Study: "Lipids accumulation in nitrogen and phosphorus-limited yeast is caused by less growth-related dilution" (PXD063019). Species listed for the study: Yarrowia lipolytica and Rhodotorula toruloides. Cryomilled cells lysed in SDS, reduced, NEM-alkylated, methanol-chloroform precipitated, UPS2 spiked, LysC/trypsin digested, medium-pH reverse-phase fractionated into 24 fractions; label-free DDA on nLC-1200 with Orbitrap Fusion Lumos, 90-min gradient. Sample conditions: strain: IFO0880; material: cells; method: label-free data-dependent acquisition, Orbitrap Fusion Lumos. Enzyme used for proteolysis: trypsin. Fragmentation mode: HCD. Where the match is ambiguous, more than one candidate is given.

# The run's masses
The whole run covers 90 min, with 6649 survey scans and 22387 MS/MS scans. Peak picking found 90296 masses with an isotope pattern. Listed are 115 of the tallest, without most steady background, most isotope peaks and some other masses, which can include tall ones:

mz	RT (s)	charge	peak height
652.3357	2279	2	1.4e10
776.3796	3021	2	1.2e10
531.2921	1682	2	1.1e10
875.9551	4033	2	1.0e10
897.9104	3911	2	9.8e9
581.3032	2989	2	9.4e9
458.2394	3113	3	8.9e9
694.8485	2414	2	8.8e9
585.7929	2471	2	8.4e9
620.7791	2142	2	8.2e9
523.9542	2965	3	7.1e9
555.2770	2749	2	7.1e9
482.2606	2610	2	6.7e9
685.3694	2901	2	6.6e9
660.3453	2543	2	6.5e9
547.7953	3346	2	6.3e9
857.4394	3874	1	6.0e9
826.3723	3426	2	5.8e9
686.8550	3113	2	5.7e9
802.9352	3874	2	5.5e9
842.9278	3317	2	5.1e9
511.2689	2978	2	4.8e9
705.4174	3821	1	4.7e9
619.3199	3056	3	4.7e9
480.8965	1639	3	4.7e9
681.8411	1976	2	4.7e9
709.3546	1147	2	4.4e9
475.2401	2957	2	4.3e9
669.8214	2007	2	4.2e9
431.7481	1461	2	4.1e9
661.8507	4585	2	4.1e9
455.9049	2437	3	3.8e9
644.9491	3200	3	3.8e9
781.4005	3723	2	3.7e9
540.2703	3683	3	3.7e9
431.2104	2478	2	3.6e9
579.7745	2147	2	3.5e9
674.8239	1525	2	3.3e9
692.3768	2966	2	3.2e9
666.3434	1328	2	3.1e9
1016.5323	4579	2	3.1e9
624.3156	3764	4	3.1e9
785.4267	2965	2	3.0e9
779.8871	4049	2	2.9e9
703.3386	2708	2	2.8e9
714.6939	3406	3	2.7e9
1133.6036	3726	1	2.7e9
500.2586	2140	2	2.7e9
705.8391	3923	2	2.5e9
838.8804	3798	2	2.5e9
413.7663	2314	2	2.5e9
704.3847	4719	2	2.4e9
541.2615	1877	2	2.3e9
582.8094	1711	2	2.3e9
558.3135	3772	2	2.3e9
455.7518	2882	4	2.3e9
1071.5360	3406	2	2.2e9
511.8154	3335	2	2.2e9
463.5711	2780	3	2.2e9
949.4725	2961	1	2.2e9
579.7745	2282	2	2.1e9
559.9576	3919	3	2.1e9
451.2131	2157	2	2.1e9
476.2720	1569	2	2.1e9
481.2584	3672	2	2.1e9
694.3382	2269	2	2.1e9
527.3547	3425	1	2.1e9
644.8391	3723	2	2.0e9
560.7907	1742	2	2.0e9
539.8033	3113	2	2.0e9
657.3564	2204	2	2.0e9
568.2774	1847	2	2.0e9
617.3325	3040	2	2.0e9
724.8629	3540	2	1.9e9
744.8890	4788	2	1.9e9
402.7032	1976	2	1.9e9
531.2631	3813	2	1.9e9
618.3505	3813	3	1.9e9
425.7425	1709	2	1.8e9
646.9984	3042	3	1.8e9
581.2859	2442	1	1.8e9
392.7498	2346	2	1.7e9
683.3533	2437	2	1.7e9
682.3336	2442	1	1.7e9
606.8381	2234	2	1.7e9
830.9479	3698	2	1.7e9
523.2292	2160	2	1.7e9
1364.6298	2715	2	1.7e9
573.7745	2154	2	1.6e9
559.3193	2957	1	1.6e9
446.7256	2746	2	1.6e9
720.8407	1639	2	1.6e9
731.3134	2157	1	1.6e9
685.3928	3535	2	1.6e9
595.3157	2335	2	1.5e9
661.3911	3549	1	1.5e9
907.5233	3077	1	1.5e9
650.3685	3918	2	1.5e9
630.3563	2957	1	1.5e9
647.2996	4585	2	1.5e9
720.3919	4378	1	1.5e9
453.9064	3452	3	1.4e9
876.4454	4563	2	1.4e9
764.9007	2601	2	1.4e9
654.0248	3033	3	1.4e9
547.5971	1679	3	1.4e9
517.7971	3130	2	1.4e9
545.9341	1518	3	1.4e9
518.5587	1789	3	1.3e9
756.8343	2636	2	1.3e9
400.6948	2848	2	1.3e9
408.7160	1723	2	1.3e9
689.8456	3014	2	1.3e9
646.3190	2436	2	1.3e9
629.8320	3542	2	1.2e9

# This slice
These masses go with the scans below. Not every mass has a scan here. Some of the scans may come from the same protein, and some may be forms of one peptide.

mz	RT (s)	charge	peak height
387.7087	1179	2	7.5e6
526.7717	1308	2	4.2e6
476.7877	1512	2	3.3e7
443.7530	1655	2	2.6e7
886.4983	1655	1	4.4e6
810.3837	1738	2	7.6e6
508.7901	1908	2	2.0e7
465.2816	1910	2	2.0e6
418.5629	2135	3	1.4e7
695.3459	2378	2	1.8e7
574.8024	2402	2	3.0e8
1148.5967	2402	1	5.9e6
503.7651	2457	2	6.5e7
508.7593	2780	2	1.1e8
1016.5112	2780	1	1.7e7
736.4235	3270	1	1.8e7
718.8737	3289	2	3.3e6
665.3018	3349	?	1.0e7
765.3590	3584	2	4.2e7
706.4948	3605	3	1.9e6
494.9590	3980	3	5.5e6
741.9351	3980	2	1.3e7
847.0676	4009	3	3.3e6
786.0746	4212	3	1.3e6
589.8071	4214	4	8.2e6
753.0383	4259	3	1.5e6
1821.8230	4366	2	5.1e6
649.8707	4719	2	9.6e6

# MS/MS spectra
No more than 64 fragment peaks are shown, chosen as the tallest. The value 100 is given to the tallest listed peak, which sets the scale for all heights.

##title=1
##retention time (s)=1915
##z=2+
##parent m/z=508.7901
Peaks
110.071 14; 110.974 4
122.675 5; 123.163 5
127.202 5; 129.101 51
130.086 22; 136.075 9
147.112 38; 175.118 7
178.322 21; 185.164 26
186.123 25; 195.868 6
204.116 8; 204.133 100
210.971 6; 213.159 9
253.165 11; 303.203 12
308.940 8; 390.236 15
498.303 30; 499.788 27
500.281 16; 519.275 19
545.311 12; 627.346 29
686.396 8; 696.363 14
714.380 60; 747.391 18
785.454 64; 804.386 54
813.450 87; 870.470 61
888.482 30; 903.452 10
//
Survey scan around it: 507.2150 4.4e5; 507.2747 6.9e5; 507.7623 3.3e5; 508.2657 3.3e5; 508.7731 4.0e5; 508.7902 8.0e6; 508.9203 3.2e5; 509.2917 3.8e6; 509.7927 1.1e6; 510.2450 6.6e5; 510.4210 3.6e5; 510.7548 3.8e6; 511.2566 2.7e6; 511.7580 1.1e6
Candidate: LRLDESVGK [confident]
From: BY PROTMAP: gi|472588286|gb|EMS25758.1| nucleoporin Pom152 [Rhodosporidium toruloides NP11] gi|647396073|emb|CDR38095.1| RHTO0S03e03422g1_1 [Rhodosporidium toruloides] (FGENESH: predicted gene_8.175, A0A0K3CFG7)
Peak assignments:
* 147.11 = y1+
* 204.13 = y2+
* 303.20 = y3+
* 390.24 = y4+
* 519.28 = y5+
* 747.39 = y7+
* 498.30 = b4+
* 627.35 = b5+
* 714.38 = b6+
* 813.45 = b7+
* 870.47 = b8+
* 129.10 = y1-H2O+
* 130.09 = y1-NH3+
* 186.12 = y2-H2O+
* 253.17 = b2-NH3+
* 696.36 = b6-H2O+
* 785.45 = a7+
* 499.79 = precursor-H2O++
* 500.28 = precursor-NH3++

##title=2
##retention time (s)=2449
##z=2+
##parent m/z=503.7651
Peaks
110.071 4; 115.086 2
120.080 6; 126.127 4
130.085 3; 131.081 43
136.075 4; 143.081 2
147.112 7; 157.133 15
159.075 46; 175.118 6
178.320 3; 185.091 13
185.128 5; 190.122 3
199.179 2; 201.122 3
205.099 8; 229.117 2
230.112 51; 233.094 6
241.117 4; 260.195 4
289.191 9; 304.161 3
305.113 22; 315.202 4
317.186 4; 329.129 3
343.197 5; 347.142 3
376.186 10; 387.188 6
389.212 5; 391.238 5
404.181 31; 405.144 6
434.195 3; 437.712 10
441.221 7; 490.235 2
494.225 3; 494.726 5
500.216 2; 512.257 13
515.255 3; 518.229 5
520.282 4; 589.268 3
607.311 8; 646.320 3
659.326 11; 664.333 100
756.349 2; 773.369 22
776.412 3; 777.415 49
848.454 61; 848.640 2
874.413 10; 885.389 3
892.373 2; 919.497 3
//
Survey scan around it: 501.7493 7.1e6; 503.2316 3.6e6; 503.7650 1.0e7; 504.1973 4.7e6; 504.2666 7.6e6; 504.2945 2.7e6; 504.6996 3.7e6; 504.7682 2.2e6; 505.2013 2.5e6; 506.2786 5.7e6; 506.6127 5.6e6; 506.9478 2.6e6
Candidate: SAALGSEMIK [confident]
From: Elongin-C (Rt10032_c12g4684, A0A511KJV5)
Peak assignments:
* 147.11 = y1+
* 260.20 = y2+
* 391.24 = y3+
* 520.28 = y4+
* 607.31 = y5+
* 304.16 = y5++
* 664.33 = y6+
* 777.42 = y7+
* 389.21 = y7++
* 848.45 = y8+
* 919.50 = y9+
* 159.08 = b2+
* 230.11 = b3+
* 343.20 = b4+
* 130.09 = y1-NH3+
* 646.32 = y6-H2O+
* 131.08 = a2+
* 315.20 = a4+
* 115.09 = internal AA-CO
* 143.08 = internal AA
* 157.13 = internal AL-CO
* 185.13 = internal AL
* 387.19 = internal LGSE
* 405.14 = internal GSEM

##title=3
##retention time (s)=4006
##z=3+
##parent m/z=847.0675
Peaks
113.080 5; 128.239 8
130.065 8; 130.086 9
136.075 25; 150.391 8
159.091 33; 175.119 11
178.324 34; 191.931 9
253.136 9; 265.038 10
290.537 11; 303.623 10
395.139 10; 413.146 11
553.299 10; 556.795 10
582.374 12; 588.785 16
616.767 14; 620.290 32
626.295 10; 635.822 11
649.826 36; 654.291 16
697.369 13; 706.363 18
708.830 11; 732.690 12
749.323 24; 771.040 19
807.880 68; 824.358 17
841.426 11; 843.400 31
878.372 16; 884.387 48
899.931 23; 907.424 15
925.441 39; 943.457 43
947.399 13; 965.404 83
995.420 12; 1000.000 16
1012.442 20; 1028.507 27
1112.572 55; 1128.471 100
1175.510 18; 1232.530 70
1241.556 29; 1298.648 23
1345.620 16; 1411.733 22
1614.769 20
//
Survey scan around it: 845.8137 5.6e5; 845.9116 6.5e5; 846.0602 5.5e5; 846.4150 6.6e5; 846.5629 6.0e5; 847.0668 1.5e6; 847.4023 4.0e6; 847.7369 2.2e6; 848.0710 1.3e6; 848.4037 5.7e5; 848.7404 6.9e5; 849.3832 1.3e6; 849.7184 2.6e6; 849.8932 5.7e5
Candidate: C[Nethylmaleimide]PSAGLSLAPTALGYQGQEEEHR [confident]
From: BY PROTMAP: gi|472588286|gb|EMS25758.1| nucleoporin Pom152 [Rhodosporidium toruloides NP11] gi|647396073|emb|CDR38095.1| RHTO0S03e03422g1_1 [Rhodosporidium toruloides] (FGENESH: predicted gene_8.175, A0A0K3CFG7)
Peak assignments:
* 175.12 = y1+
* 884.39 = y7+
* 1012.44 = y8+
* 1175.51 = y9+
* 1232.53 = y10+
* 616.77 = y10++
* 1345.62 = y11+
* 708.83 = y12++
* 1614.77 = y14+
* 807.88 = y14++
* 843.40 = y15++
* 899.93 = y16++
* 943.46 = y17++
* 1000.00 = y18++
* 1028.51 = y19++
* 413.15 = b3+
* 654.29 = b6+
* 925.44 = b9+
* 995.42 = y8-NH3+
* 395.14 = b3-H2O+
* 907.42 = b9-H2O+
* 626.30 = a6+
* 136.08 = immonium Y

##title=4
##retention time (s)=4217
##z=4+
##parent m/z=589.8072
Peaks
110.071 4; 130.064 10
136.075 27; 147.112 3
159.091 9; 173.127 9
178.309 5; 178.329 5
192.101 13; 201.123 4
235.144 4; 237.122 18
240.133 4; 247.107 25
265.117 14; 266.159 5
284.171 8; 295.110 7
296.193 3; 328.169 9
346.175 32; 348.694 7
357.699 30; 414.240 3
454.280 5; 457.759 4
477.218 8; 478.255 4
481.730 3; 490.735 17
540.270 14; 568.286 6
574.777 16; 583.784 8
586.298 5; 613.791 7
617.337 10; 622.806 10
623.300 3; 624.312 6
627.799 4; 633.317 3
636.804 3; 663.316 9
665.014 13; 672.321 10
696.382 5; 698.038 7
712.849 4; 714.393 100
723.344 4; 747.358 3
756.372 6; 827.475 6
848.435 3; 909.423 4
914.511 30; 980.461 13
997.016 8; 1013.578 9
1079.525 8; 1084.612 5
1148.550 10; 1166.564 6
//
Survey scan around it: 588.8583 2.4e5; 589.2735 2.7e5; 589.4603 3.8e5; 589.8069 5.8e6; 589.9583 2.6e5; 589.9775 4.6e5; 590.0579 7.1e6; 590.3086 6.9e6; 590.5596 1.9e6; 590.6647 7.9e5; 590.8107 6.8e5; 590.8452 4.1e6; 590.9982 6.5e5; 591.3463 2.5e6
Candidate: YTVPSIHSNSWAVSLPYGLHK [confident]
From: BY PROTMAP: gi|472588286|gb|EMS25758.1| nucleoporin Pom152 [Rhodosporidium toruloides NP11] gi|647396073|emb|CDR38095.1| RHTO0S03e03422g1_1 [Rhodosporidium toruloides] (FGENESH: predicted gene_8.175, A0A0K3CFG7)
Peak assignments:
* 147.11 = y1+
* 284.17 = y2+
* 454.28 = y4+
* 617.34 = y5+
* 714.39 = y6+
* 357.70 = y6++
* 827.48 = y7+
* 414.24 = y7++
* 914.51 = y8+
* 457.76 = y8++
* 1013.58 = y9+
* 1084.61 = y10+
* 848.44 = y15++
* 997.02 = y18++
* 665.01 = y18+++
* 698.04 = y19+++
* 265.12 = b2+
* 636.80 = b11++
* 672.32 = b12++
* 266.16 = y2-H2O+
* 247.11 = b2-H2O+
* 346.18 = b3-H2O+
* 627.80 = b11-H2O++
* 663.32 = b12-H2O++
* 712.85 = b13-H2O++
* 756.37 = b14-H2O++
* 237.12 = a2+
* 173.13 = internal TV-CO
* 201.12 = internal TV
* 568.29 = internal PYGLH
* 110.07 = immonium H
* 136.08 = immonium Y
* 159.09 = immonium W

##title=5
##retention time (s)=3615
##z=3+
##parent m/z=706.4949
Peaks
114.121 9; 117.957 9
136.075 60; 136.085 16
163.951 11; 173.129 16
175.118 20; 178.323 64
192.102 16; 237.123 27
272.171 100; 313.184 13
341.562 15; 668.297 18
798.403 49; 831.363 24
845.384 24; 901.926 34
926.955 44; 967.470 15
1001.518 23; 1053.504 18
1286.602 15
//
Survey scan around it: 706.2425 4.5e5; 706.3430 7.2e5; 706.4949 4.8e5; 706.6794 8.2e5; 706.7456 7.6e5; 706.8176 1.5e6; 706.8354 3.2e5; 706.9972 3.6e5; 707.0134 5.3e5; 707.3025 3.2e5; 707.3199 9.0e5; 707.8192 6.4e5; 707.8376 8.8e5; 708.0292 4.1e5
Candidate: no confident match

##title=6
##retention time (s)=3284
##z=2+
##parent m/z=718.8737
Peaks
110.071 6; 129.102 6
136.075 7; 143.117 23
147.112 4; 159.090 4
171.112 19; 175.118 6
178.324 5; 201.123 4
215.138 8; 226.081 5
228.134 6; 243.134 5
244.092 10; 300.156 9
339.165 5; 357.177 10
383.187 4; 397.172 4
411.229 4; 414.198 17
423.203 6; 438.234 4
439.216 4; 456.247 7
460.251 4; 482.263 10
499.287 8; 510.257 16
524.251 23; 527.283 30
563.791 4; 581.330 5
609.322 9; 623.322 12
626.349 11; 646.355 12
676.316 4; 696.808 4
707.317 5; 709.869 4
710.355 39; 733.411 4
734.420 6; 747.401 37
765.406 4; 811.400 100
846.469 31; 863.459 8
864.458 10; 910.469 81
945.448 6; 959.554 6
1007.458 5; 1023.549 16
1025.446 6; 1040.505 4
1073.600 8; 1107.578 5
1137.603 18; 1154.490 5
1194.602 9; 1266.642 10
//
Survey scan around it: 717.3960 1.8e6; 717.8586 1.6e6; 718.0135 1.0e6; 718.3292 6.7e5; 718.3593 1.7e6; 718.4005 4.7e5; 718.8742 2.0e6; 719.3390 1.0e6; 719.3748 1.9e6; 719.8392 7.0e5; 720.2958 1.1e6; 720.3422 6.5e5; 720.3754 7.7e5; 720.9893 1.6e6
Candidate: AVENLVTSVTTM[Oxidation]R [confident]
From: Uncharacterized protein (AAT19DRAFT_14731, A0A2T0A8N6)
Peak assignments:
* 175.12 = y1+
* 423.20 = y3+
* 524.25 = y4+
* 623.32 = y5+
* 710.36 = y6+
* 811.40 = y7+
* 910.47 = y8+
* 1023.55 = y9+
* 1137.60 = y10+
* 1266.64 = y11+
* 171.11 = b2+
* 300.16 = b3+
* 414.20 = b4+
* 527.28 = b5+
* 626.35 = b6+
* 460.25 = y4-CH4SO+
* 646.36 = y6-CH4SO+
* 747.40 = y7-CH4SO+
* 846.47 = y8-CH4SO+
* 959.55 = y9-CH4SO+
* 1073.60 = y10-CH4SO+
* 397.17 = b4-NH3+
* 510.26 = b5-NH3+
* 609.32 = b6-NH3+
* 143.12 = a2+
* 499.29 = a5+
* 709.87 = precursor-H2O++
* 201.12 = internal VT
* 226.08 = internal EN-H2O
* 228.13 = internal NL
* 244.09 = internal EN
* 339.17 = internal ENL-H2O
* 357.18 = internal ENL
* 456.25 = internal VENL

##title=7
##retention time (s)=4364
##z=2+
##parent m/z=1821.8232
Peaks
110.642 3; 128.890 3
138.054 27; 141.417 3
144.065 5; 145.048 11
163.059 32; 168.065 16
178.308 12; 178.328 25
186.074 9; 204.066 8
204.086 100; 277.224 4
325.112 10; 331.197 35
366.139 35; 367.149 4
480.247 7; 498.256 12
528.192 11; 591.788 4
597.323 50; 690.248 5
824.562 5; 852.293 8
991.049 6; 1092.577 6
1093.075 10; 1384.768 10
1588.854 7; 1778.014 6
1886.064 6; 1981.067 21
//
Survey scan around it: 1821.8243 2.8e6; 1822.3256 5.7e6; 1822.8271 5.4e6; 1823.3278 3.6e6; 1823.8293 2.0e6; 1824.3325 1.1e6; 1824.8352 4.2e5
Candidate: no peptide assigned

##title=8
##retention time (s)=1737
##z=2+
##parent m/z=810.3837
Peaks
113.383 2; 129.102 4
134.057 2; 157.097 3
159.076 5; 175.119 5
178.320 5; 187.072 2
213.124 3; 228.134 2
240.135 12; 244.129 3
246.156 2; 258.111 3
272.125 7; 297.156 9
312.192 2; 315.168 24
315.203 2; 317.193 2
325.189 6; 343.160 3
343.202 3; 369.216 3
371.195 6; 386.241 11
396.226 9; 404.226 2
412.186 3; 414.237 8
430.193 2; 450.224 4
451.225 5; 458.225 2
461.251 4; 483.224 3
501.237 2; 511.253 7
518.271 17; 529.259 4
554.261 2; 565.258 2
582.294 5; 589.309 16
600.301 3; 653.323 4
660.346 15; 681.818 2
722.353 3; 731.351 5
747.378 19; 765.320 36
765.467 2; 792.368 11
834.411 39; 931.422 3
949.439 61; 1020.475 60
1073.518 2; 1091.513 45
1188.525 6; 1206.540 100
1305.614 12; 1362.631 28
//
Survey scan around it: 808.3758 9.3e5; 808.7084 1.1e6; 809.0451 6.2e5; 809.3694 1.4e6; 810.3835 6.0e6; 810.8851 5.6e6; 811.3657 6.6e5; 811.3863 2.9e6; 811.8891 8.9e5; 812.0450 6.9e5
Candidate: ASVGVDAADSSAAGGSAAR [confident]
From: Uncharacterized protein (FGENESH: predicted gene_2.483, A0A0K3C995)
Peak assignments:
* 175.12 = y1+
* 246.16 = y2+
* 317.19 = y3+
* 404.23 = y4+
* 461.25 = y5+
* 518.27 = y6+
* 589.31 = y7+
* 660.35 = y8+
* 747.38 = y9+
* 834.41 = y10+
* 949.44 = y11+
* 1020.48 = y12+
* 1091.51 = y13+
* 1206.54 = y14+
* 1305.61 = y15+
* 1362.63 = y16+
* 681.82 = y16++
* 731.35 = y17++
* 159.08 = b2+
* 315.17 = b4+
* 414.24 = b5+
* 529.26 = b6+
* 600.30 = b7+
* 931.42 = y11-H2O+
* 1188.53 = y14-H2O+
* 722.35 = y17-H2O++
* 240.14 = b3-H2O+
* 297.16 = b4-H2O+
* 396.23 = b5-H2O+
* 511.25 = b6-H2O+
* 582.29 = b7-H2O+
* 653.32 = b8-H2O+
* 386.24 = a5+
* 129.10 = internal VG-CO
* 157.10 = internal VG
* 187.07 = internal DA
* 244.13 = internal SVG
* 258.11 = internal DAA
* 272.13 = internal GVD
* 343.16 = internal GVDA
* 371.20 = internal VGVD

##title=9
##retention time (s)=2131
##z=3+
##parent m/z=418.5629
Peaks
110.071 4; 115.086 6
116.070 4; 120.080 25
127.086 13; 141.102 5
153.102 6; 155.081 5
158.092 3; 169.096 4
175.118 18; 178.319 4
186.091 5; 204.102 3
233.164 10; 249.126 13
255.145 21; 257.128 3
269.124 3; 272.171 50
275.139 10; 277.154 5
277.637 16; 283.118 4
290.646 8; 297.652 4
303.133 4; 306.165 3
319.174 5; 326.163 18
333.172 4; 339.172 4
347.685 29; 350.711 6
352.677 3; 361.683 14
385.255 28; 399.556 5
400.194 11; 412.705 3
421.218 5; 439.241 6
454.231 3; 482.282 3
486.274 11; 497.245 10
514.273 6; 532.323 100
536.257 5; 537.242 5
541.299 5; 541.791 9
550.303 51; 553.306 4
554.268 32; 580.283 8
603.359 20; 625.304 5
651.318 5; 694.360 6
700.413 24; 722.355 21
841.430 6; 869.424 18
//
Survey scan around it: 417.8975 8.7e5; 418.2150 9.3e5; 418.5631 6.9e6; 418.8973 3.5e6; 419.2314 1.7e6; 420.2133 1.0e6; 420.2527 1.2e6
Candidate: GPQRDPAFIPR [confident]
From: Uncharacterized protein (FGENESH: predicted gene_2.483, A0A0K3C995)
Peak assignments:
* 175.12 = y1+
* 272.17 = y2+
* 385.26 = y3+
* 532.32 = y4+
* 603.36 = y5+
* 700.41 = y6+
* 350.71 = y6++
* 486.27 = y8++
* 550.30 = y9++
* 399.56 = y10+++
* 155.08 = b2+
* 439.24 = b4+
* 554.27 = b5+
* 277.64 = b5++
* 651.32 = b6+
* 326.16 = b6++
* 722.36 = b7+
* 361.68 = b7++
* 869.42 = b8+
* 158.09 = y1-NH3+
* 541.30 = y9-H2O++
* 541.79 = y9-NH3++
* 536.26 = b5-H2O+
* 537.24 = b5-NH3+
* 269.12 = b5-NH3++
* 352.68 = b7-H2O++
* 127.09 = a2+
* 255.15 = a3+
* 694.36 = a7+
* 841.43 = a8+
* 141.10 = internal PA-CO
* 169.10 = internal PA
* 400.19 = internal QRD
* 497.25 = internal PQRD
* 120.08 = immonium F

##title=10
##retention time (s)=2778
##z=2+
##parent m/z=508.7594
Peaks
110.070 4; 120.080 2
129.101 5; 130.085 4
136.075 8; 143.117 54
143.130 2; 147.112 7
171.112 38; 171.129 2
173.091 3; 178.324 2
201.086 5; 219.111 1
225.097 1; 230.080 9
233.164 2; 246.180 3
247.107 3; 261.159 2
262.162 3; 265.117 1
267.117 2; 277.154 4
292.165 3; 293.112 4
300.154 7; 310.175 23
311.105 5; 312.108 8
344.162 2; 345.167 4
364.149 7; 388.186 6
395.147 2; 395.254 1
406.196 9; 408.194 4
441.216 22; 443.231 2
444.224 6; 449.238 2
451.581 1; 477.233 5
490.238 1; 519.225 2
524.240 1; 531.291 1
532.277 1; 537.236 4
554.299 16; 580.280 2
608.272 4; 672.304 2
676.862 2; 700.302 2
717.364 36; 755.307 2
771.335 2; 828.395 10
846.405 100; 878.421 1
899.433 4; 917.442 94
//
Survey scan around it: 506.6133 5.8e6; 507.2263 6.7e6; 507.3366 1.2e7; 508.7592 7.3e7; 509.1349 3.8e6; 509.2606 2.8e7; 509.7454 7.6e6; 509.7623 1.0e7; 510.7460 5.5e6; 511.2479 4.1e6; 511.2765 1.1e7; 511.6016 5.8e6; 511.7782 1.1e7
Candidate: VAEYLMYK [confident]
From: Elongin-C (Rt10032_c12g4684, A0A511KJV5)
Peak assignments:
* 147.11 = y1+
* 310.18 = y2+
* 441.22 = y3+
* 554.30 = y4+
* 717.36 = y5+
* 846.41 = y6+
* 917.44 = y7+
* 171.11 = b2+
* 300.15 = b3+
* 129.10 = y1-H2O+
* 130.09 = y1-NH3+
* 292.17 = y2-H2O+
* 828.40 = y6-H2O+
* 899.43 = y7-H2O+
* 143.12 = a2+
* 173.09 = internal AE-CO
* 201.09 = internal AE
* 265.12 = internal EY-CO
* 277.15 = internal YL
* 293.11 = internal EY
* 364.15 = internal AEY
* 388.19 = internal EYL-H2O
* 406.20 = internal EYL
* 408.19 = internal YLM
* 477.23 = internal AEYL
* 537.24 = internal EYLM
* 136.08 = immonium Y

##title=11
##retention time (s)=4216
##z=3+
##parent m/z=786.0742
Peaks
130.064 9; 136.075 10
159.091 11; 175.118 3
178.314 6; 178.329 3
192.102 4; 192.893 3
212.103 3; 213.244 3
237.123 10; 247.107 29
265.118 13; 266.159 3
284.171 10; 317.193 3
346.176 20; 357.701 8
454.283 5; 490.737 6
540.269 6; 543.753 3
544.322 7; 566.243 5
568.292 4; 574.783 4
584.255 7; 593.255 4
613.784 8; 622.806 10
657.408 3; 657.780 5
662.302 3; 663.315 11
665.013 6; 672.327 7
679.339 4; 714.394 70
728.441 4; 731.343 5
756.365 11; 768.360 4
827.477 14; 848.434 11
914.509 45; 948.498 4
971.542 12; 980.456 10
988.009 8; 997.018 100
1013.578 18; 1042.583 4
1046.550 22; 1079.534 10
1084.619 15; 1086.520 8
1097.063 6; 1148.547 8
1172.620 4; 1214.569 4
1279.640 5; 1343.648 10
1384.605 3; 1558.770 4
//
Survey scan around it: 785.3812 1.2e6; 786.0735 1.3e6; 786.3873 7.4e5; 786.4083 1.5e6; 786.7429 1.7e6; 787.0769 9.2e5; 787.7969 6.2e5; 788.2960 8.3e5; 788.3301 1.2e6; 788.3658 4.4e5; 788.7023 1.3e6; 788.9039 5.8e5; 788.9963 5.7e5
The same neutral mass as scan 4, in a different charge state and at about the same time. The peaks in common include scan 4's y6++, y7+, y8+, y9+, y10+, y15++, y18++ and y18+++.
Candidate: YTVPSIHSNSWAVSLPYGLHK [confident]
From: BY PROTMAP: gi|472588286|gb|EMS25758.1| nucleoporin Pom152 [Rhodosporidium toruloides NP11] gi|647396073|emb|CDR38095.1| RHTO0S03e03422g1_1 [Rhodosporidium toruloides] (FGENESH: predicted gene_8.175, A0A0K3CFG7)
Peak assignments:
* 284.17 = y2+
* 454.28 = y4+
* 714.39 = y6+
* 357.70 = y6++
* 827.48 = y7+
* 914.51 = y8+
* 1013.58 = y9+
* 1084.62 = y10+
* 848.43 = y15++
* 948.50 = y17++
* 997.02 = y18++
* 665.01 = y18+++
* 1046.55 = y19++
* 265.12 = b2+
* 1086.52 = b10+
* 1343.65 = b12+
* 672.33 = b12++
* 266.16 = y2-H2O+
* 988.01 = y18-H2O++
* 247.11 = b2-H2O+
* 346.18 = b3-H2O+
* 663.32 = b12-H2O++
* 756.37 = b14-H2O++
* 237.12 = a2+
* 136.08 = immonium Y
* 159.09 = immonium W

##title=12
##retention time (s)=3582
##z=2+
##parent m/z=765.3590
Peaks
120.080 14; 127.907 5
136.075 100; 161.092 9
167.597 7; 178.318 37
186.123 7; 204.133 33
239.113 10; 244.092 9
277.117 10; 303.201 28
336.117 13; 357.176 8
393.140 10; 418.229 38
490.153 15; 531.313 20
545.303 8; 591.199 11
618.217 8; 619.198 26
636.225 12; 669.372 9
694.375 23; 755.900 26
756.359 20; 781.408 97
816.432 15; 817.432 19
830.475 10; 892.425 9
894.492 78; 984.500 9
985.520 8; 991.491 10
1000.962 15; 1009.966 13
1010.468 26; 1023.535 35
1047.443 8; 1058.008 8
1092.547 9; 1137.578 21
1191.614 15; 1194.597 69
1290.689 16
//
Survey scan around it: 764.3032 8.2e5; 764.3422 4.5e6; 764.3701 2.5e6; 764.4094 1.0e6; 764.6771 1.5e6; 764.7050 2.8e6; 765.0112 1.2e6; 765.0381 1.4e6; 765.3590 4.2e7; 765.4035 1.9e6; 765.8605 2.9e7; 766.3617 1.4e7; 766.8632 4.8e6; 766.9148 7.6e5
Candidate: DGYGNEISYIDVGK [confident]
From: BY PROTMAP: gi|472588286|gb|EMS25758.1| nucleoporin Pom152 [Rhodosporidium toruloides NP11] gi|647396073|emb|CDR38095.1| RHTO0S03e03422g1_1 [Rhodosporidium toruloides] (FGENESH: predicted gene_8.175, A0A0K3CFG7)
Peak assignments:
* 204.13 = y2+
* 303.20 = y3+
* 418.23 = y4+
* 531.31 = y5+
* 694.38 = y6+
* 781.41 = y7+
* 894.49 = y8+
* 1023.54 = y9+
* 1137.58 = y10+
* 1194.60 = y11+
* 336.12 = b3+
* 393.14 = b4+
* 636.23 = b6+
* 186.12 = y2-H2O+
* 490.15 = b5-NH3+
* 618.22 = b6-H2O+
* 619.20 = b6-NH3+
* 756.36 = precursor-H2O++
* 244.09 = internal NE
* 357.18 = internal NEI
* 136.08 = immonium Y

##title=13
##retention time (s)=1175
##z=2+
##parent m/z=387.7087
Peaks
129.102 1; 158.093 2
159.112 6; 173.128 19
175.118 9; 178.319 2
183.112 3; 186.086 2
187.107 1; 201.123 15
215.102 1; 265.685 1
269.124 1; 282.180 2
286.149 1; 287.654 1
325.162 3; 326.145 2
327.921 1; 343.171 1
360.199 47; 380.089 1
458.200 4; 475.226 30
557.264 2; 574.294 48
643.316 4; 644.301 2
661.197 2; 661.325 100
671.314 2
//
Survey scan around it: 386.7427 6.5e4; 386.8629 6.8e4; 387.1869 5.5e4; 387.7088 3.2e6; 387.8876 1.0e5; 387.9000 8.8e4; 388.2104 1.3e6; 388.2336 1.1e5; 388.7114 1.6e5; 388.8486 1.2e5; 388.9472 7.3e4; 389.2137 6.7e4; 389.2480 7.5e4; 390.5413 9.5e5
Candidate: ISVDGQR [confident]
From: BY PROTMAP: gi|472581449|gb|EMS19183.1| 40S ribosomal protein s19 [Rhodosporidium toruloides NP11] gi|647397100|emb|CDR39868.1| RHTO0S04e11188g1_1 [Rhodosporidium toruloides] (FGENESH: predicted gene_8.452, A0A0K3CNI1)
Peak assignments:
* 175.12 = y1+
* 360.20 = y3+
* 475.23 = y4+
* 574.29 = y5+
* 287.65 = y5++
* 661.33 = y6+
* 201.12 = b2+
* 158.09 = y1-NH3+
* 286.15 = y2-NH3+
* 343.17 = y3-NH3+
* 458.20 = y4-NH3+
* 557.26 = y5-NH3+
* 643.32 = y6-H2O+
* 644.30 = y6-NH3+
* 183.11 = b2-H2O+
* 282.18 = b3-H2O+
* 173.13 = a2+
* 159.11 = internal SV-CO
* 186.09 = internal GQ
* 187.11 = internal SV
* 215.10 = internal VD

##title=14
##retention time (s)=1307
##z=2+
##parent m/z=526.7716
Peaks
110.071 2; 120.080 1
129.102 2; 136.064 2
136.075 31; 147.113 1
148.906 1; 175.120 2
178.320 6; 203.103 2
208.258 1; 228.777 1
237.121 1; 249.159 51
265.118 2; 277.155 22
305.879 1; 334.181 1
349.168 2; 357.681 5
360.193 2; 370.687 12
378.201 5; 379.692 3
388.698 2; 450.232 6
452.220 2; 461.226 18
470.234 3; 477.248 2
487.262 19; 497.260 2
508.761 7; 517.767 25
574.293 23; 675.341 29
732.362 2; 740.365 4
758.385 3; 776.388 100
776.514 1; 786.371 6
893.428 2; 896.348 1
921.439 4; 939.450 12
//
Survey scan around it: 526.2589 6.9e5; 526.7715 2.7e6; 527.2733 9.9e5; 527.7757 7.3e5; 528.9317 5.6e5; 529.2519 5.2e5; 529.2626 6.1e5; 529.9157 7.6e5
Candidate: LYTTSPNTR [confident]
From: RHTO0S06e05886g1_1 (RHTO0S_06e05886g, A0A061B268)
Peak assignments:
* 175.12 = y1+
* 487.26 = y4+
* 574.29 = y5+
* 675.34 = y6+
* 776.39 = y7+
* 388.70 = y7++
* 939.45 = y8+
* 470.23 = y8++
* 277.16 = b2+
* 378.20 = b3+
* 379.69 = y7-H2O++
* 921.44 = y8-H2O+
* 461.23 = y8-H2O++
* 360.19 = b3-H2O+
* 249.16 = a2+
* 517.77 = precursor-H2O++
* 203.10 = internal TT
* 237.12 = internal YT-CO
* 265.12 = internal YT
* 136.08 = immonium Y

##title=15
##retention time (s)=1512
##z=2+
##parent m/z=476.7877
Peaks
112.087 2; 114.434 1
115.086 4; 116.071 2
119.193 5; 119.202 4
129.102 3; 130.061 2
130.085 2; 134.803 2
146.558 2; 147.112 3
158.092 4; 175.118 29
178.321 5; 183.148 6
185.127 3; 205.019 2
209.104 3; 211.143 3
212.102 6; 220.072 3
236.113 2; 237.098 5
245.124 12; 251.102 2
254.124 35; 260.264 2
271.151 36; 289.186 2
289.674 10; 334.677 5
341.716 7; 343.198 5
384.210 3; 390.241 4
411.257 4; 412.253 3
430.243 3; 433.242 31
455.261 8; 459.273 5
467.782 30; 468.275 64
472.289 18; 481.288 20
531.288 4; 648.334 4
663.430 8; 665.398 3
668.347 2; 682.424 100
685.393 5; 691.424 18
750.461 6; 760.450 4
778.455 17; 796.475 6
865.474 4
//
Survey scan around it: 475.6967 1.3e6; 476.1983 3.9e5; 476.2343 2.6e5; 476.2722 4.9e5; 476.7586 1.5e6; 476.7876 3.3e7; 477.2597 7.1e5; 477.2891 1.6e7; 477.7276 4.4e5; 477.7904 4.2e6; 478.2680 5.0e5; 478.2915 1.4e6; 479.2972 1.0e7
Candidate: unknown

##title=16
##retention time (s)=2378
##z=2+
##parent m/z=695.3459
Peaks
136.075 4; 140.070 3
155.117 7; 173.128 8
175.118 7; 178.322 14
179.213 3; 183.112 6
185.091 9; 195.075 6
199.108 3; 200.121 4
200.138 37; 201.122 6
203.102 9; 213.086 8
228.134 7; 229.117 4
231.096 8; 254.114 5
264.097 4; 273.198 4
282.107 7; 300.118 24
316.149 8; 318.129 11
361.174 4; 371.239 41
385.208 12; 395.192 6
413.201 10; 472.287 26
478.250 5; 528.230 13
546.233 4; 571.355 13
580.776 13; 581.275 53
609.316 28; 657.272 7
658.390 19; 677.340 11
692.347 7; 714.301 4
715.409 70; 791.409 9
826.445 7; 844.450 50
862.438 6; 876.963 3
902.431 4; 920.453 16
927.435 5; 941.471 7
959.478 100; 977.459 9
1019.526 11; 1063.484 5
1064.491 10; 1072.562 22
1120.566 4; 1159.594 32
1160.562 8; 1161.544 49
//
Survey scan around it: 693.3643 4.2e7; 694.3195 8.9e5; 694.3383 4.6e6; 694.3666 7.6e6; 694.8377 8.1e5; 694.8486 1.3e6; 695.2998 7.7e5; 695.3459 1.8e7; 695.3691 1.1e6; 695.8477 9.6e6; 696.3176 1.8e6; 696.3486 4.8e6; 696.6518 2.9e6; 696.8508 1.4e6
Candidate: ETSLDEGSVTPVR [confident]
From: Uncharacterized protein (FGENESH: predicted gene_2.483, A0A0K3C995)
Peak assignments:
* 175.12 = y1+
* 371.24 = y3+
* 472.29 = y4+
* 571.36 = y5+
* 658.39 = y6+
* 715.41 = y7+
* 844.45 = y8+
* 959.48 = y9+
* 1072.56 = y10+
* 1159.59 = y11+
* 231.10 = b2+
* 318.13 = b3+
* 826.45 = y8-H2O+
* 941.47 = y9-H2O+
* 213.09 = b2-H2O+
* 300.12 = b3-H2O+
* 413.20 = b4-H2O+
* 528.23 = b5-H2O+
* 657.27 = b6-H2O+
* 203.10 = a2+
* 173.13 = internal SL-CO
* 183.11 = internal SL-H2O
* 199.11 = internal TP
* 201.12 = internal SL
* 229.12 = internal LD
* 316.15 = internal SLD
* 385.21 = internal SVTP
Probable second peptide in the scan: GNPTVEVDVTTEK (2+), giving y4+ 478.25, y6+ 692.35, y7+ 791.41, y8+ 920.45, y9+ 1019.53, y10+ 1120.57

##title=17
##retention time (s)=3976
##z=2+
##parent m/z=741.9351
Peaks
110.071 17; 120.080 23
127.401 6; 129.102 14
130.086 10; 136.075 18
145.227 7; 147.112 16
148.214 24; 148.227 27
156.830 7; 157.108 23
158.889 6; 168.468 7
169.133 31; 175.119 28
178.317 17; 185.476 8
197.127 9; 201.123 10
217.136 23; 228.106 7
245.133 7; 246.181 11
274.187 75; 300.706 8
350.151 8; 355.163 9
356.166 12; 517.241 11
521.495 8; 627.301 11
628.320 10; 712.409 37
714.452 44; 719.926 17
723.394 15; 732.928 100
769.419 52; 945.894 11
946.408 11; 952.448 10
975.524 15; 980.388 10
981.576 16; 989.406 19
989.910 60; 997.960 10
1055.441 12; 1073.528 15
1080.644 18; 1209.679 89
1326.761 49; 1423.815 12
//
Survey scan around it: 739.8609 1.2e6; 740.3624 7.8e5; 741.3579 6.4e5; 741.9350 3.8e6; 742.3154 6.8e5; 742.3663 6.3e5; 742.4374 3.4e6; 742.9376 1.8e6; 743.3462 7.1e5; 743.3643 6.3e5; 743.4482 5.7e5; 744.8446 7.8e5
Candidate: RPLTVSDLVVEVR [confident]
From: BY PROTMAP: gi|472588286|gb|EMS25758.1| nucleoporin Pom152 [Rhodosporidium toruloides NP11] gi|647396073|emb|CDR38095.1| RHTO0S03e03422g1_1 [Rhodosporidium toruloides] (FGENESH: predicted gene_8.175, A0A0K3CFG7)
Peak assignments:
* 175.12 = y1+
* 274.19 = y2+
* 714.45 = y6+
* 1326.76 = y12+
* 769.42 = b7+
* 981.58 = b9+
* 1080.64 = b10+
* 1209.68 = b11+
* 157.11 = y1-H2O+
* 732.93 = precursor-H2O++
* 201.12 = internal TV

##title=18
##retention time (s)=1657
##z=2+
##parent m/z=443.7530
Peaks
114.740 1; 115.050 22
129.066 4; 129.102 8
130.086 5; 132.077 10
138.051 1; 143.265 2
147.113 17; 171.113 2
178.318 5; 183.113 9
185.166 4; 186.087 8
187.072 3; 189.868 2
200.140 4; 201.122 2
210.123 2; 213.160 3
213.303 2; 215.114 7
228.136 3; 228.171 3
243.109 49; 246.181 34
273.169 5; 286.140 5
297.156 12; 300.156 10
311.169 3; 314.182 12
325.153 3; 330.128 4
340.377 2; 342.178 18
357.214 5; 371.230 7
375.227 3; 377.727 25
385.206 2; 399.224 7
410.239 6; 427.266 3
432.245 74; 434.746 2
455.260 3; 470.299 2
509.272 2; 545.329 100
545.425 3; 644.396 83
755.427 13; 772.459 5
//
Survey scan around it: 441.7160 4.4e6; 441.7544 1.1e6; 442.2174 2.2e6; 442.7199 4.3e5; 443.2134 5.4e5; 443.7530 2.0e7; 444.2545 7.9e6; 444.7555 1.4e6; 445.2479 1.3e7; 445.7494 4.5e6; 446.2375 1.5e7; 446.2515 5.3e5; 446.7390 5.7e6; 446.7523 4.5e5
Candidate: GGQVIGEVK [confident]
From: Uncharacterized protein (AAT19DRAFT_14731, A0A2T0A8N6)
Peak assignments:
* 147.11 = y1+
* 246.18 = y2+
* 375.23 = y3+
* 432.25 = y4+
* 545.33 = y5+
* 273.17 = y5++
* 644.40 = y6+
* 772.46 = y7+
* 115.05 = b2+
* 243.11 = b3+
* 342.18 = b4+
* 455.26 = b5+
* 129.10 = y1-H2O+
* 130.09 = y1-NH3+
* 228.17 = y2-H2O+
* 357.21 = y3-H2O+
* 755.43 = y7-NH3+
* 377.73 = y7-H2O++
* 325.15 = b4-NH3+
* 215.11 = a3+
* 314.18 = a4+
* 427.27 = a5+
* 434.75 = precursor-H2O++
* 171.11 = internal IG
* 185.17 = internal VI-CO
* 186.09 = internal GQ
* 187.07 = internal GE
* 200.14 = internal QV-CO
* 213.16 = internal VI
* 228.14 = internal QV
* 286.14 = internal GEV
* 300.16 = internal IGE
* 399.22 = internal VIGE

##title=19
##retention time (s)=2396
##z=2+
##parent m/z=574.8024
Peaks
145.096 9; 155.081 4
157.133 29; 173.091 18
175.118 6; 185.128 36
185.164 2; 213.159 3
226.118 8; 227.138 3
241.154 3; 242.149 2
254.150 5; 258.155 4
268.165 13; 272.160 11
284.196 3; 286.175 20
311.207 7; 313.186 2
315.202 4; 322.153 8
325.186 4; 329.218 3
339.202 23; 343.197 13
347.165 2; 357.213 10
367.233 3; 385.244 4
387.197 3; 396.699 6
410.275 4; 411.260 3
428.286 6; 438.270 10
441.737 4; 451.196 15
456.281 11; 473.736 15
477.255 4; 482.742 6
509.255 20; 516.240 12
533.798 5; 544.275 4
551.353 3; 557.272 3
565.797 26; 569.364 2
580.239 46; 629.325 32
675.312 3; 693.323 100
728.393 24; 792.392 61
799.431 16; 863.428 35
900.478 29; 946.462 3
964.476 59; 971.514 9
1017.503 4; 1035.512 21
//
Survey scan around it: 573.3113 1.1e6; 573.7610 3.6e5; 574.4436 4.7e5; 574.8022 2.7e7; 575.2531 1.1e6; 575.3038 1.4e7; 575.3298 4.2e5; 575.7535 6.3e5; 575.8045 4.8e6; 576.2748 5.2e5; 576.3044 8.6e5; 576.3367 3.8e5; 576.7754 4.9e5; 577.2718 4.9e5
Candidate: IATAVLEEM[Oxidation]R [confident]
From: BY PROTMAP: gi|472581449|gb|EMS19183.1| 40S ribosomal protein s19 [Rhodosporidium toruloides NP11] gi|647397100|emb|CDR39868.1| RHTO0S04e11188g1_1 [Rhodosporidium toruloides] (FGENESH: predicted gene_8.452, A0A0K3CNI1)
Peak assignments:
* 175.12 = y1+
* 322.15 = y2+
* 451.20 = y3+
* 580.24 = y4+
* 693.32 = y5+
* 347.17 = y5++
* 792.39 = y6+
* 396.70 = y6++
* 863.43 = y7+
* 964.48 = y8+
* 482.74 = y8++
* 1035.51 = y9+
* 185.13 = b2+
* 286.18 = b3+
* 357.21 = b4+
* 456.28 = b5+
* 569.36 = b6+
* 258.16 = y2-CH4SO+
* 387.20 = y3-CH4SO+
* 516.24 = y4-CH4SO+
* 629.33 = y5-CH4SO+
* 675.31 = y5-H2O+
* 728.39 = y6-CH4SO+
* 799.43 = y7-CH4SO+
* 900.48 = y8-CH4SO+
* 946.46 = y8-H2O+
* 473.74 = y8-H2O++
* 971.51 = y9-CH4SO+
* 1017.50 = y9-H2O+
* 509.26 = y9-H2O++
* 268.17 = b3-H2O+
* 339.20 = b4-H2O+
* 438.27 = b5-H2O+
* 551.35 = b6-H2O+
* 157.13 = a2+
* 329.22 = a4+
* 428.29 = a5+
* 565.80 = precursor-H2O++
* 145.10 = internal AT-CO
* 155.08 = internal AT-H2O
* 173.09 = internal AT
* 185.16 = internal VL-CO
* 213.16 = internal VL
* 254.15 = internal TAV-H2O
* 272.16 = internal TAV
* 284.20 = internal AVL
* 343.20 = internal ATAV
* 385.24 = internal TAVL

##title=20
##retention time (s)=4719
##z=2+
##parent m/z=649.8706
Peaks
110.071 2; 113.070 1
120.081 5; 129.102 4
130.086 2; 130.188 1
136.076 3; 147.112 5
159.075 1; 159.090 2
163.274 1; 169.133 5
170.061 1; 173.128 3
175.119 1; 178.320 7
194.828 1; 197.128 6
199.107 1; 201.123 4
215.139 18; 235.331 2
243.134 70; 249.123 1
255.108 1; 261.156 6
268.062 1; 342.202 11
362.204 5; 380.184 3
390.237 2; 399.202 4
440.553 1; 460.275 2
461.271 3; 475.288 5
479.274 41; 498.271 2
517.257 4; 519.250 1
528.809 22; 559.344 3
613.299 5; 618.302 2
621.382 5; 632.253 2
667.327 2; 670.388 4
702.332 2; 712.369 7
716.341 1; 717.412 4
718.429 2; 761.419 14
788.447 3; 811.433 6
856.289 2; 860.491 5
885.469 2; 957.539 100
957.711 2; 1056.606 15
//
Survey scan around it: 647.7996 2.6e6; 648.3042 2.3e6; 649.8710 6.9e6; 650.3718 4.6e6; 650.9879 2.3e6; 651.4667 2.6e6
Candidate: LEVPVW[Oxidation]VDVVK [fairly confident]
From: BY PROTMAP: gi|472581449|gb|EMS19183.1| 40S ribosomal protein s19 [Rhodosporidium toruloides NP11] gi|647397100|emb|CDR39868.1| RHTO0S04e11188g1_1 [Rhodosporidium toruloides] (FGENESH: predicted gene_8.452, A0A0K3CNI1)
Peak assignments:
* 147.11 = y1+
* 460.28 = y4+
* 559.34 = y5+
* 761.42 = y6+
* 860.49 = y7+
* 957.54 = y8+
* 479.27 = y8++
* 1056.61 = y9+
* 528.81 = y9++
* 243.13 = b2+
* 342.20 = b3+
* 129.10 = y1-H2O+
* 130.09 = y1-NH3+
* 215.14 = a2+
* 169.13 = internal VP-CO
* 197.13 = internal VP
* 399.20 = internal PVW[Oxidation]
* 498.27 = internal VPVW[Oxidation]
* 613.30 = internal PVW[Oxidation]VD
* 712.37 = internal PVW[Oxidation]VDV
* 159.09 = immonium W

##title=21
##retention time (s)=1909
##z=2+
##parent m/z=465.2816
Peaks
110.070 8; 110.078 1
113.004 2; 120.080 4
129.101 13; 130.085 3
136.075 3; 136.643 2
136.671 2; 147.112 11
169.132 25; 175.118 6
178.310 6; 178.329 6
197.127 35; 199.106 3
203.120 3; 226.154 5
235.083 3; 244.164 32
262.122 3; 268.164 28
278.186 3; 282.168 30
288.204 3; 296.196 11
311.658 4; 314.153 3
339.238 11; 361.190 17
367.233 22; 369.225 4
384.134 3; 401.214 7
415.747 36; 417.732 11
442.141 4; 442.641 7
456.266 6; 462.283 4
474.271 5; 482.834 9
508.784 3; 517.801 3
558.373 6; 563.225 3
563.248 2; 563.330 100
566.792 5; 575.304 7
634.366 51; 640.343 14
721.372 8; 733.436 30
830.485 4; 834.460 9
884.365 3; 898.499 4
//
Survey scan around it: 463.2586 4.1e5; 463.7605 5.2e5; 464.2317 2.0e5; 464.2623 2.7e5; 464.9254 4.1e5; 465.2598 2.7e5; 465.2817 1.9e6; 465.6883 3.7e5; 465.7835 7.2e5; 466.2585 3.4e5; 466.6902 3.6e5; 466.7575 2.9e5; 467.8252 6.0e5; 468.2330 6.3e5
Candidate: VPVAPPPPR [confident]
From: Uncharacterized protein (FGENESH: predicted gene_13.15, A0A0K3CL06)
Peak assignments:
* 175.12 = y1+
* 369.23 = y3+
* 563.33 = y5+
* 282.17 = y5++
* 634.37 = y6+
* 733.44 = y7+
* 830.49 = y8+
* 415.75 = y8++
* 197.13 = b2+
* 296.20 = b3+
* 367.23 = b4+
* 278.19 = b3-H2O+
* 169.13 = a2+
* 339.24 = a4+
* 268.16 = internal PVA

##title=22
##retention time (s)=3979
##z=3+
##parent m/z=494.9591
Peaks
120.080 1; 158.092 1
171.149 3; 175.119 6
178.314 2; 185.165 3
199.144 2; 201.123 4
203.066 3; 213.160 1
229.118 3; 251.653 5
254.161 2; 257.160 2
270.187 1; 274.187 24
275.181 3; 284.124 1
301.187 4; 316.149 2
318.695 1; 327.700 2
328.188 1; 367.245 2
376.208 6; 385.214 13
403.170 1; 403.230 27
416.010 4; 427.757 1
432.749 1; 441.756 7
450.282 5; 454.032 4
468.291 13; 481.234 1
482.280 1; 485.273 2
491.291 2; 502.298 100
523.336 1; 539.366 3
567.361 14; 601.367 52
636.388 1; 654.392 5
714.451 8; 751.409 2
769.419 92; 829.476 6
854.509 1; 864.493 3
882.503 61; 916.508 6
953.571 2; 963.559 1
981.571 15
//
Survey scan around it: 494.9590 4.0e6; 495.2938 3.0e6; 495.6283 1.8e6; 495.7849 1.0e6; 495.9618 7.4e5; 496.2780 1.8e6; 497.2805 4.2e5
The same neutral mass as scan 17, at another charge and at about the same time. The peaks in common include scan 17's b7+, b9+, y1+, y2+ and y6+.
Candidate: RPLTVSDLVVEVR [confident]
From: BY PROTMAP: gi|472588286|gb|EMS25758.1| nucleoporin Pom152 [Rhodosporidium toruloides NP11] gi|647396073|emb|CDR38095.1| RHTO0S03e03422g1_1 [Rhodosporidium toruloides] (FGENESH: predicted gene_8.175, A0A0K3CFG7)
Peak assignments:
* 175.12 = y1+
* 274.19 = y2+
* 403.23 = y3+
* 502.30 = y4+
* 251.65 = y4++
* 601.37 = y5+
* 301.19 = y5++
* 714.45 = y6+
* 829.48 = y7+
* 916.51 = y8+
* 254.16 = b2+
* 367.25 = b3+
* 468.29 = b4+
* 567.36 = b5+
* 654.39 = b6+
* 327.70 = b6++
* 769.42 = b7+
* 385.21 = b7++
* 882.50 = b8+
* 441.76 = b8++
* 981.57 = b9+
* 491.29 = b9++
* 158.09 = y1-NH3+
* 257.16 = y2-NH3+
* 485.27 = y4-NH3+
* 450.28 = b4-H2O+
* 275.18 = b5-H2O++
* 636.39 = b6-H2O+
* 318.70 = b6-H2O++
* 751.41 = b7-H2O+
* 376.21 = b7-H2O++
* 864.49 = b8-H2O+
* 432.75 = b8-H2O++
* 963.56 = b9-H2O+
* 482.28 = b9-H2O++
* 539.37 = a5+
* 854.51 = a8+
* 953.57 = a9+
* 171.15 = internal VV-CO
* 185.17 = internal LV-CO
* 199.14 = internal VV
* 201.12 = internal TV
* 203.07 = internal SD
* 213.16 = internal LV
* 229.12 = internal DL
* 316.15 = internal SDL
* 328.19 = internal DLV

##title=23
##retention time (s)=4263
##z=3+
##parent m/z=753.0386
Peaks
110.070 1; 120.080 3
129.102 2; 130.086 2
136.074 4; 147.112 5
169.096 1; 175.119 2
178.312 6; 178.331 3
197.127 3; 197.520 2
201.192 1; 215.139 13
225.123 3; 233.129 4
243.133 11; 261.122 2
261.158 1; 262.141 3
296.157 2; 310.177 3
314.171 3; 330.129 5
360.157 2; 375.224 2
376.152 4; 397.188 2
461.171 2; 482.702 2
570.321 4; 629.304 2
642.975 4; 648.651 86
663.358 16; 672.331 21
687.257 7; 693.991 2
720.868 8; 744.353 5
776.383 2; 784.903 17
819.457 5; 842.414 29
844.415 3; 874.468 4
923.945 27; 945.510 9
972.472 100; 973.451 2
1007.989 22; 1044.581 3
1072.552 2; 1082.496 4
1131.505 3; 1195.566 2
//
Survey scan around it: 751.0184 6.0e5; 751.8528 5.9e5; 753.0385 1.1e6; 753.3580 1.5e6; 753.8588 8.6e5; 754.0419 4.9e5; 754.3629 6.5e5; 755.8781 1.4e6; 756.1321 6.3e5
Candidate: ELAPYDQDWYYVRAAAVAR [confident]
From: BY PROTMAP: gi|472581449|gb|EMS19183.1| 40S ribosomal protein s19 [Rhodosporidium toruloides NP11] gi|647397100|emb|CDR39868.1| RHTO0S04e11188g1_1 [Rhodosporidium toruloides] (FGENESH: predicted gene_8.452, A0A0K3CNI1)
Peak assignments:
* 175.12 = y1+
* 570.32 = y10++
* 663.36 = y11++
* 720.87 = y12++
* 784.90 = y13++
* 842.41 = y14++
* 923.95 = y15++
* 972.47 = y16++
* 648.65 = y16+++
* 1007.99 = y17++
* 672.33 = y17+++
* 243.13 = b2+
* 314.17 = b3+
* 776.38 = y13-NH3++
* 225.12 = b2-H2O+
* 296.16 = b3-H2O+
* 215.14 = a2+
* 169.10 = internal AP
* 233.13 = internal PY-CO
* 261.12 = internal PY
* 376.15 = internal PYD
* 136.07 = immonium Y

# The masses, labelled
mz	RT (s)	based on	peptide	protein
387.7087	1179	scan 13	ISVDGQR	BY PROTMAP: gi|472581449|gb|EMS19183.1| 40S ribosomal protein s19 [Rhodosporidium toruloides NP11] gi|647397100|emb|CDR39868.1| RHTO0S04e11188g1_1 [Rhodosporidium toruloides] (A0A0K3CNI1)
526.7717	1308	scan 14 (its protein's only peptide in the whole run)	LYTTSPNTR	RHTO0S06e05886g1_1 (A0A061B268) (rests on one peptide)
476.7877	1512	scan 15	unknown	-
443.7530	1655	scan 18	GGQVIGEVK	Uncharacterized protein (A0A2T0A8N6)
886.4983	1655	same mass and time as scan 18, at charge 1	GGQVIGEVK	Uncharacterized protein (A0A2T0A8N6)
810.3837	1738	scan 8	ASVGVDAADSSAAGGSAAR	Uncharacterized protein (A0A0K3C995)
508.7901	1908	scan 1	LRLDESVGK	BY PROTMAP: gi|472588286|gb|EMS25758.1| nucleoporin Pom152 [Rhodosporidium toruloides NP11] gi|647396073|emb|CDR38095.1| RHTO0S03e03422g1_1 [Rhodosporidium toruloides] (A0A0K3CFG7)
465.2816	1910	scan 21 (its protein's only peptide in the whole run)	VPVAPPPPR	Uncharacterized protein (A0A0K3CL06) (rests on one peptide)
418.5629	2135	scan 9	GPQRDPAFIPR	Uncharacterized protein (A0A0K3C995)
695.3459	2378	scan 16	ETSLDEGSVTPVR	Uncharacterized protein (A0A0K3C995)
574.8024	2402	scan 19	IATAVLEEM[Oxidation]R	BY PROTMAP: gi|472581449|gb|EMS19183.1| 40S ribosomal protein s19 [Rhodosporidium toruloides NP11] gi|647397100|emb|CDR39868.1| RHTO0S04e11188g1_1 [Rhodosporidium toruloides] (A0A0K3CNI1)
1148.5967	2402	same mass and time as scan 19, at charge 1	IATAVLEEM[Oxidation]R	BY PROTMAP: gi|472581449|gb|EMS19183.1| 40S ribosomal protein s19 [Rhodosporidium toruloides NP11] gi|647397100|emb|CDR39868.1| RHTO0S04e11188g1_1 [Rhodosporidium toruloides] (A0A0K3CNI1)
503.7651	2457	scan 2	SAALGSEMIK	Elongin-C (A0A511KJV5)
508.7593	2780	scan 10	VAEYLMYK	Elongin-C (A0A511KJV5)
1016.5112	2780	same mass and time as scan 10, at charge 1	VAEYLMYK	Elongin-C (A0A511KJV5)
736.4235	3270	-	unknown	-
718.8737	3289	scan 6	AVENLVTSVTTM[Oxidation]R	Uncharacterized protein (A0A2T0A8N6)
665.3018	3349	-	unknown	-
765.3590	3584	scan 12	DGYGNEISYIDVGK	BY PROTMAP: gi|472588286|gb|EMS25758.1| nucleoporin Pom152 [Rhodosporidium toruloides NP11] gi|647396073|emb|CDR38095.1| RHTO0S03e03422g1_1 [Rhodosporidium toruloides] (A0A0K3CFG7)
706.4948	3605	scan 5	unknown	-
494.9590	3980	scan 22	RPLTVSDLVVEVR	BY PROTMAP: gi|472588286|gb|EMS25758.1| nucleoporin Pom152 [Rhodosporidium toruloides NP11] gi|647396073|emb|CDR38095.1| RHTO0S03e03422g1_1 [Rhodosporidium toruloides] (A0A0K3CFG7)
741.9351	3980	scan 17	RPLTVSDLVVEVR	BY PROTMAP: gi|472588286|gb|EMS25758.1| nucleoporin Pom152 [Rhodosporidium toruloides NP11] gi|647396073|emb|CDR38095.1| RHTO0S03e03422g1_1 [Rhodosporidium toruloides] (A0A0K3CFG7)
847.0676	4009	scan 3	C[Nethylmaleimide]PSAGLSLAPTALGYQGQEEEHR	BY PROTMAP: gi|472588286|gb|EMS25758.1| nucleoporin Pom152 [Rhodosporidium toruloides NP11] gi|647396073|emb|CDR38095.1| RHTO0S03e03422g1_1 [Rhodosporidium toruloides] (A0A0K3CFG7)
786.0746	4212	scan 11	YTVPSIHSNSWAVSLPYGLHK	BY PROTMAP: gi|472588286|gb|EMS25758.1| nucleoporin Pom152 [Rhodosporidium toruloides NP11] gi|647396073|emb|CDR38095.1| RHTO0S03e03422g1_1 [Rhodosporidium toruloides] (A0A0K3CFG7)
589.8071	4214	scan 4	YTVPSIHSNSWAVSLPYGLHK	BY PROTMAP: gi|472588286|gb|EMS25758.1| nucleoporin Pom152 [Rhodosporidium toruloides NP11] gi|647396073|emb|CDR38095.1| RHTO0S03e03422g1_1 [Rhodosporidium toruloides] (A0A0K3CFG7)
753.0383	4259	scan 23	ELAPYDQDWYYVRAAAVAR	BY PROTMAP: gi|472581449|gb|EMS19183.1| 40S ribosomal protein s19 [Rhodosporidium toruloides NP11] gi|647397100|emb|CDR39868.1| RHTO0S04e11188g1_1 [Rhodosporidium toruloides] (A0A0K3CNI1)
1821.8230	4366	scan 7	unknown	-
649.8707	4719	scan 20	LEVPVW[Oxidation]VDVVK	BY PROTMAP: gi|472581449|gb|EMS19183.1| 40S ribosomal protein s19 [Rhodosporidium toruloides NP11] gi|647397100|emb|CDR39868.1| RHTO0S04e11188g1_1 [Rhodosporidium toruloides] (A0A0K3CNI1)

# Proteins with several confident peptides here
- Scans 1, 3, 4, 11, 12, 17 and 22: 5 peptides of BY PROTMAP: gi|472588286|gb|EMS25758.1| nucleoporin Pom152 [Rhodosporidium toruloides NP11] gi|647396073|emb|CDR38095.1| RHTO0S03e03422g1_1 [Rhodosporidium toruloides] (FGENESH: predicted gene_8.175, A0A0K3CFG7). These scans cover residues 359-381, 462-475, 800-812, 916-924 and 1087-1107 of its 1331 residues.
- Scans 2 and 10: 2 peptides of Elongin-C (Rt10032_c12g4684, A0A511KJV5). These scans cover residues 23-32 and 60-67 of its 101 residues.
- Scans 6 and 18: 2 peptides of Uncharacterized protein (AAT19DRAFT_14731, A0A2T0A8N6). These scans cover residues 588-596 and 687-699 of its 781 residues.
- Scans 8, 9 and 16: 3 peptides of Uncharacterized protein (FGENESH: predicted gene_2.483, A0A0K3C995). These scans cover residues 6-24, 419-431 and 598-608 of its 1086 residues.
- Scans 13, 19, 20 and 23: 4 peptides of BY PROTMAP: gi|472581449|gb|EMS19183.1| 40S ribosomal protein s19 [Rhodosporidium toruloides NP11] gi|647397100|emb|CDR39868.1| RHTO0S04e11188g1_1 [Rhodosporidium toruloides] (FGENESH: predicted gene_8.452, A0A0K3CNI1). These scans cover residues 26-36, 42-60, 122-128 and 133-142 of its 148 residues.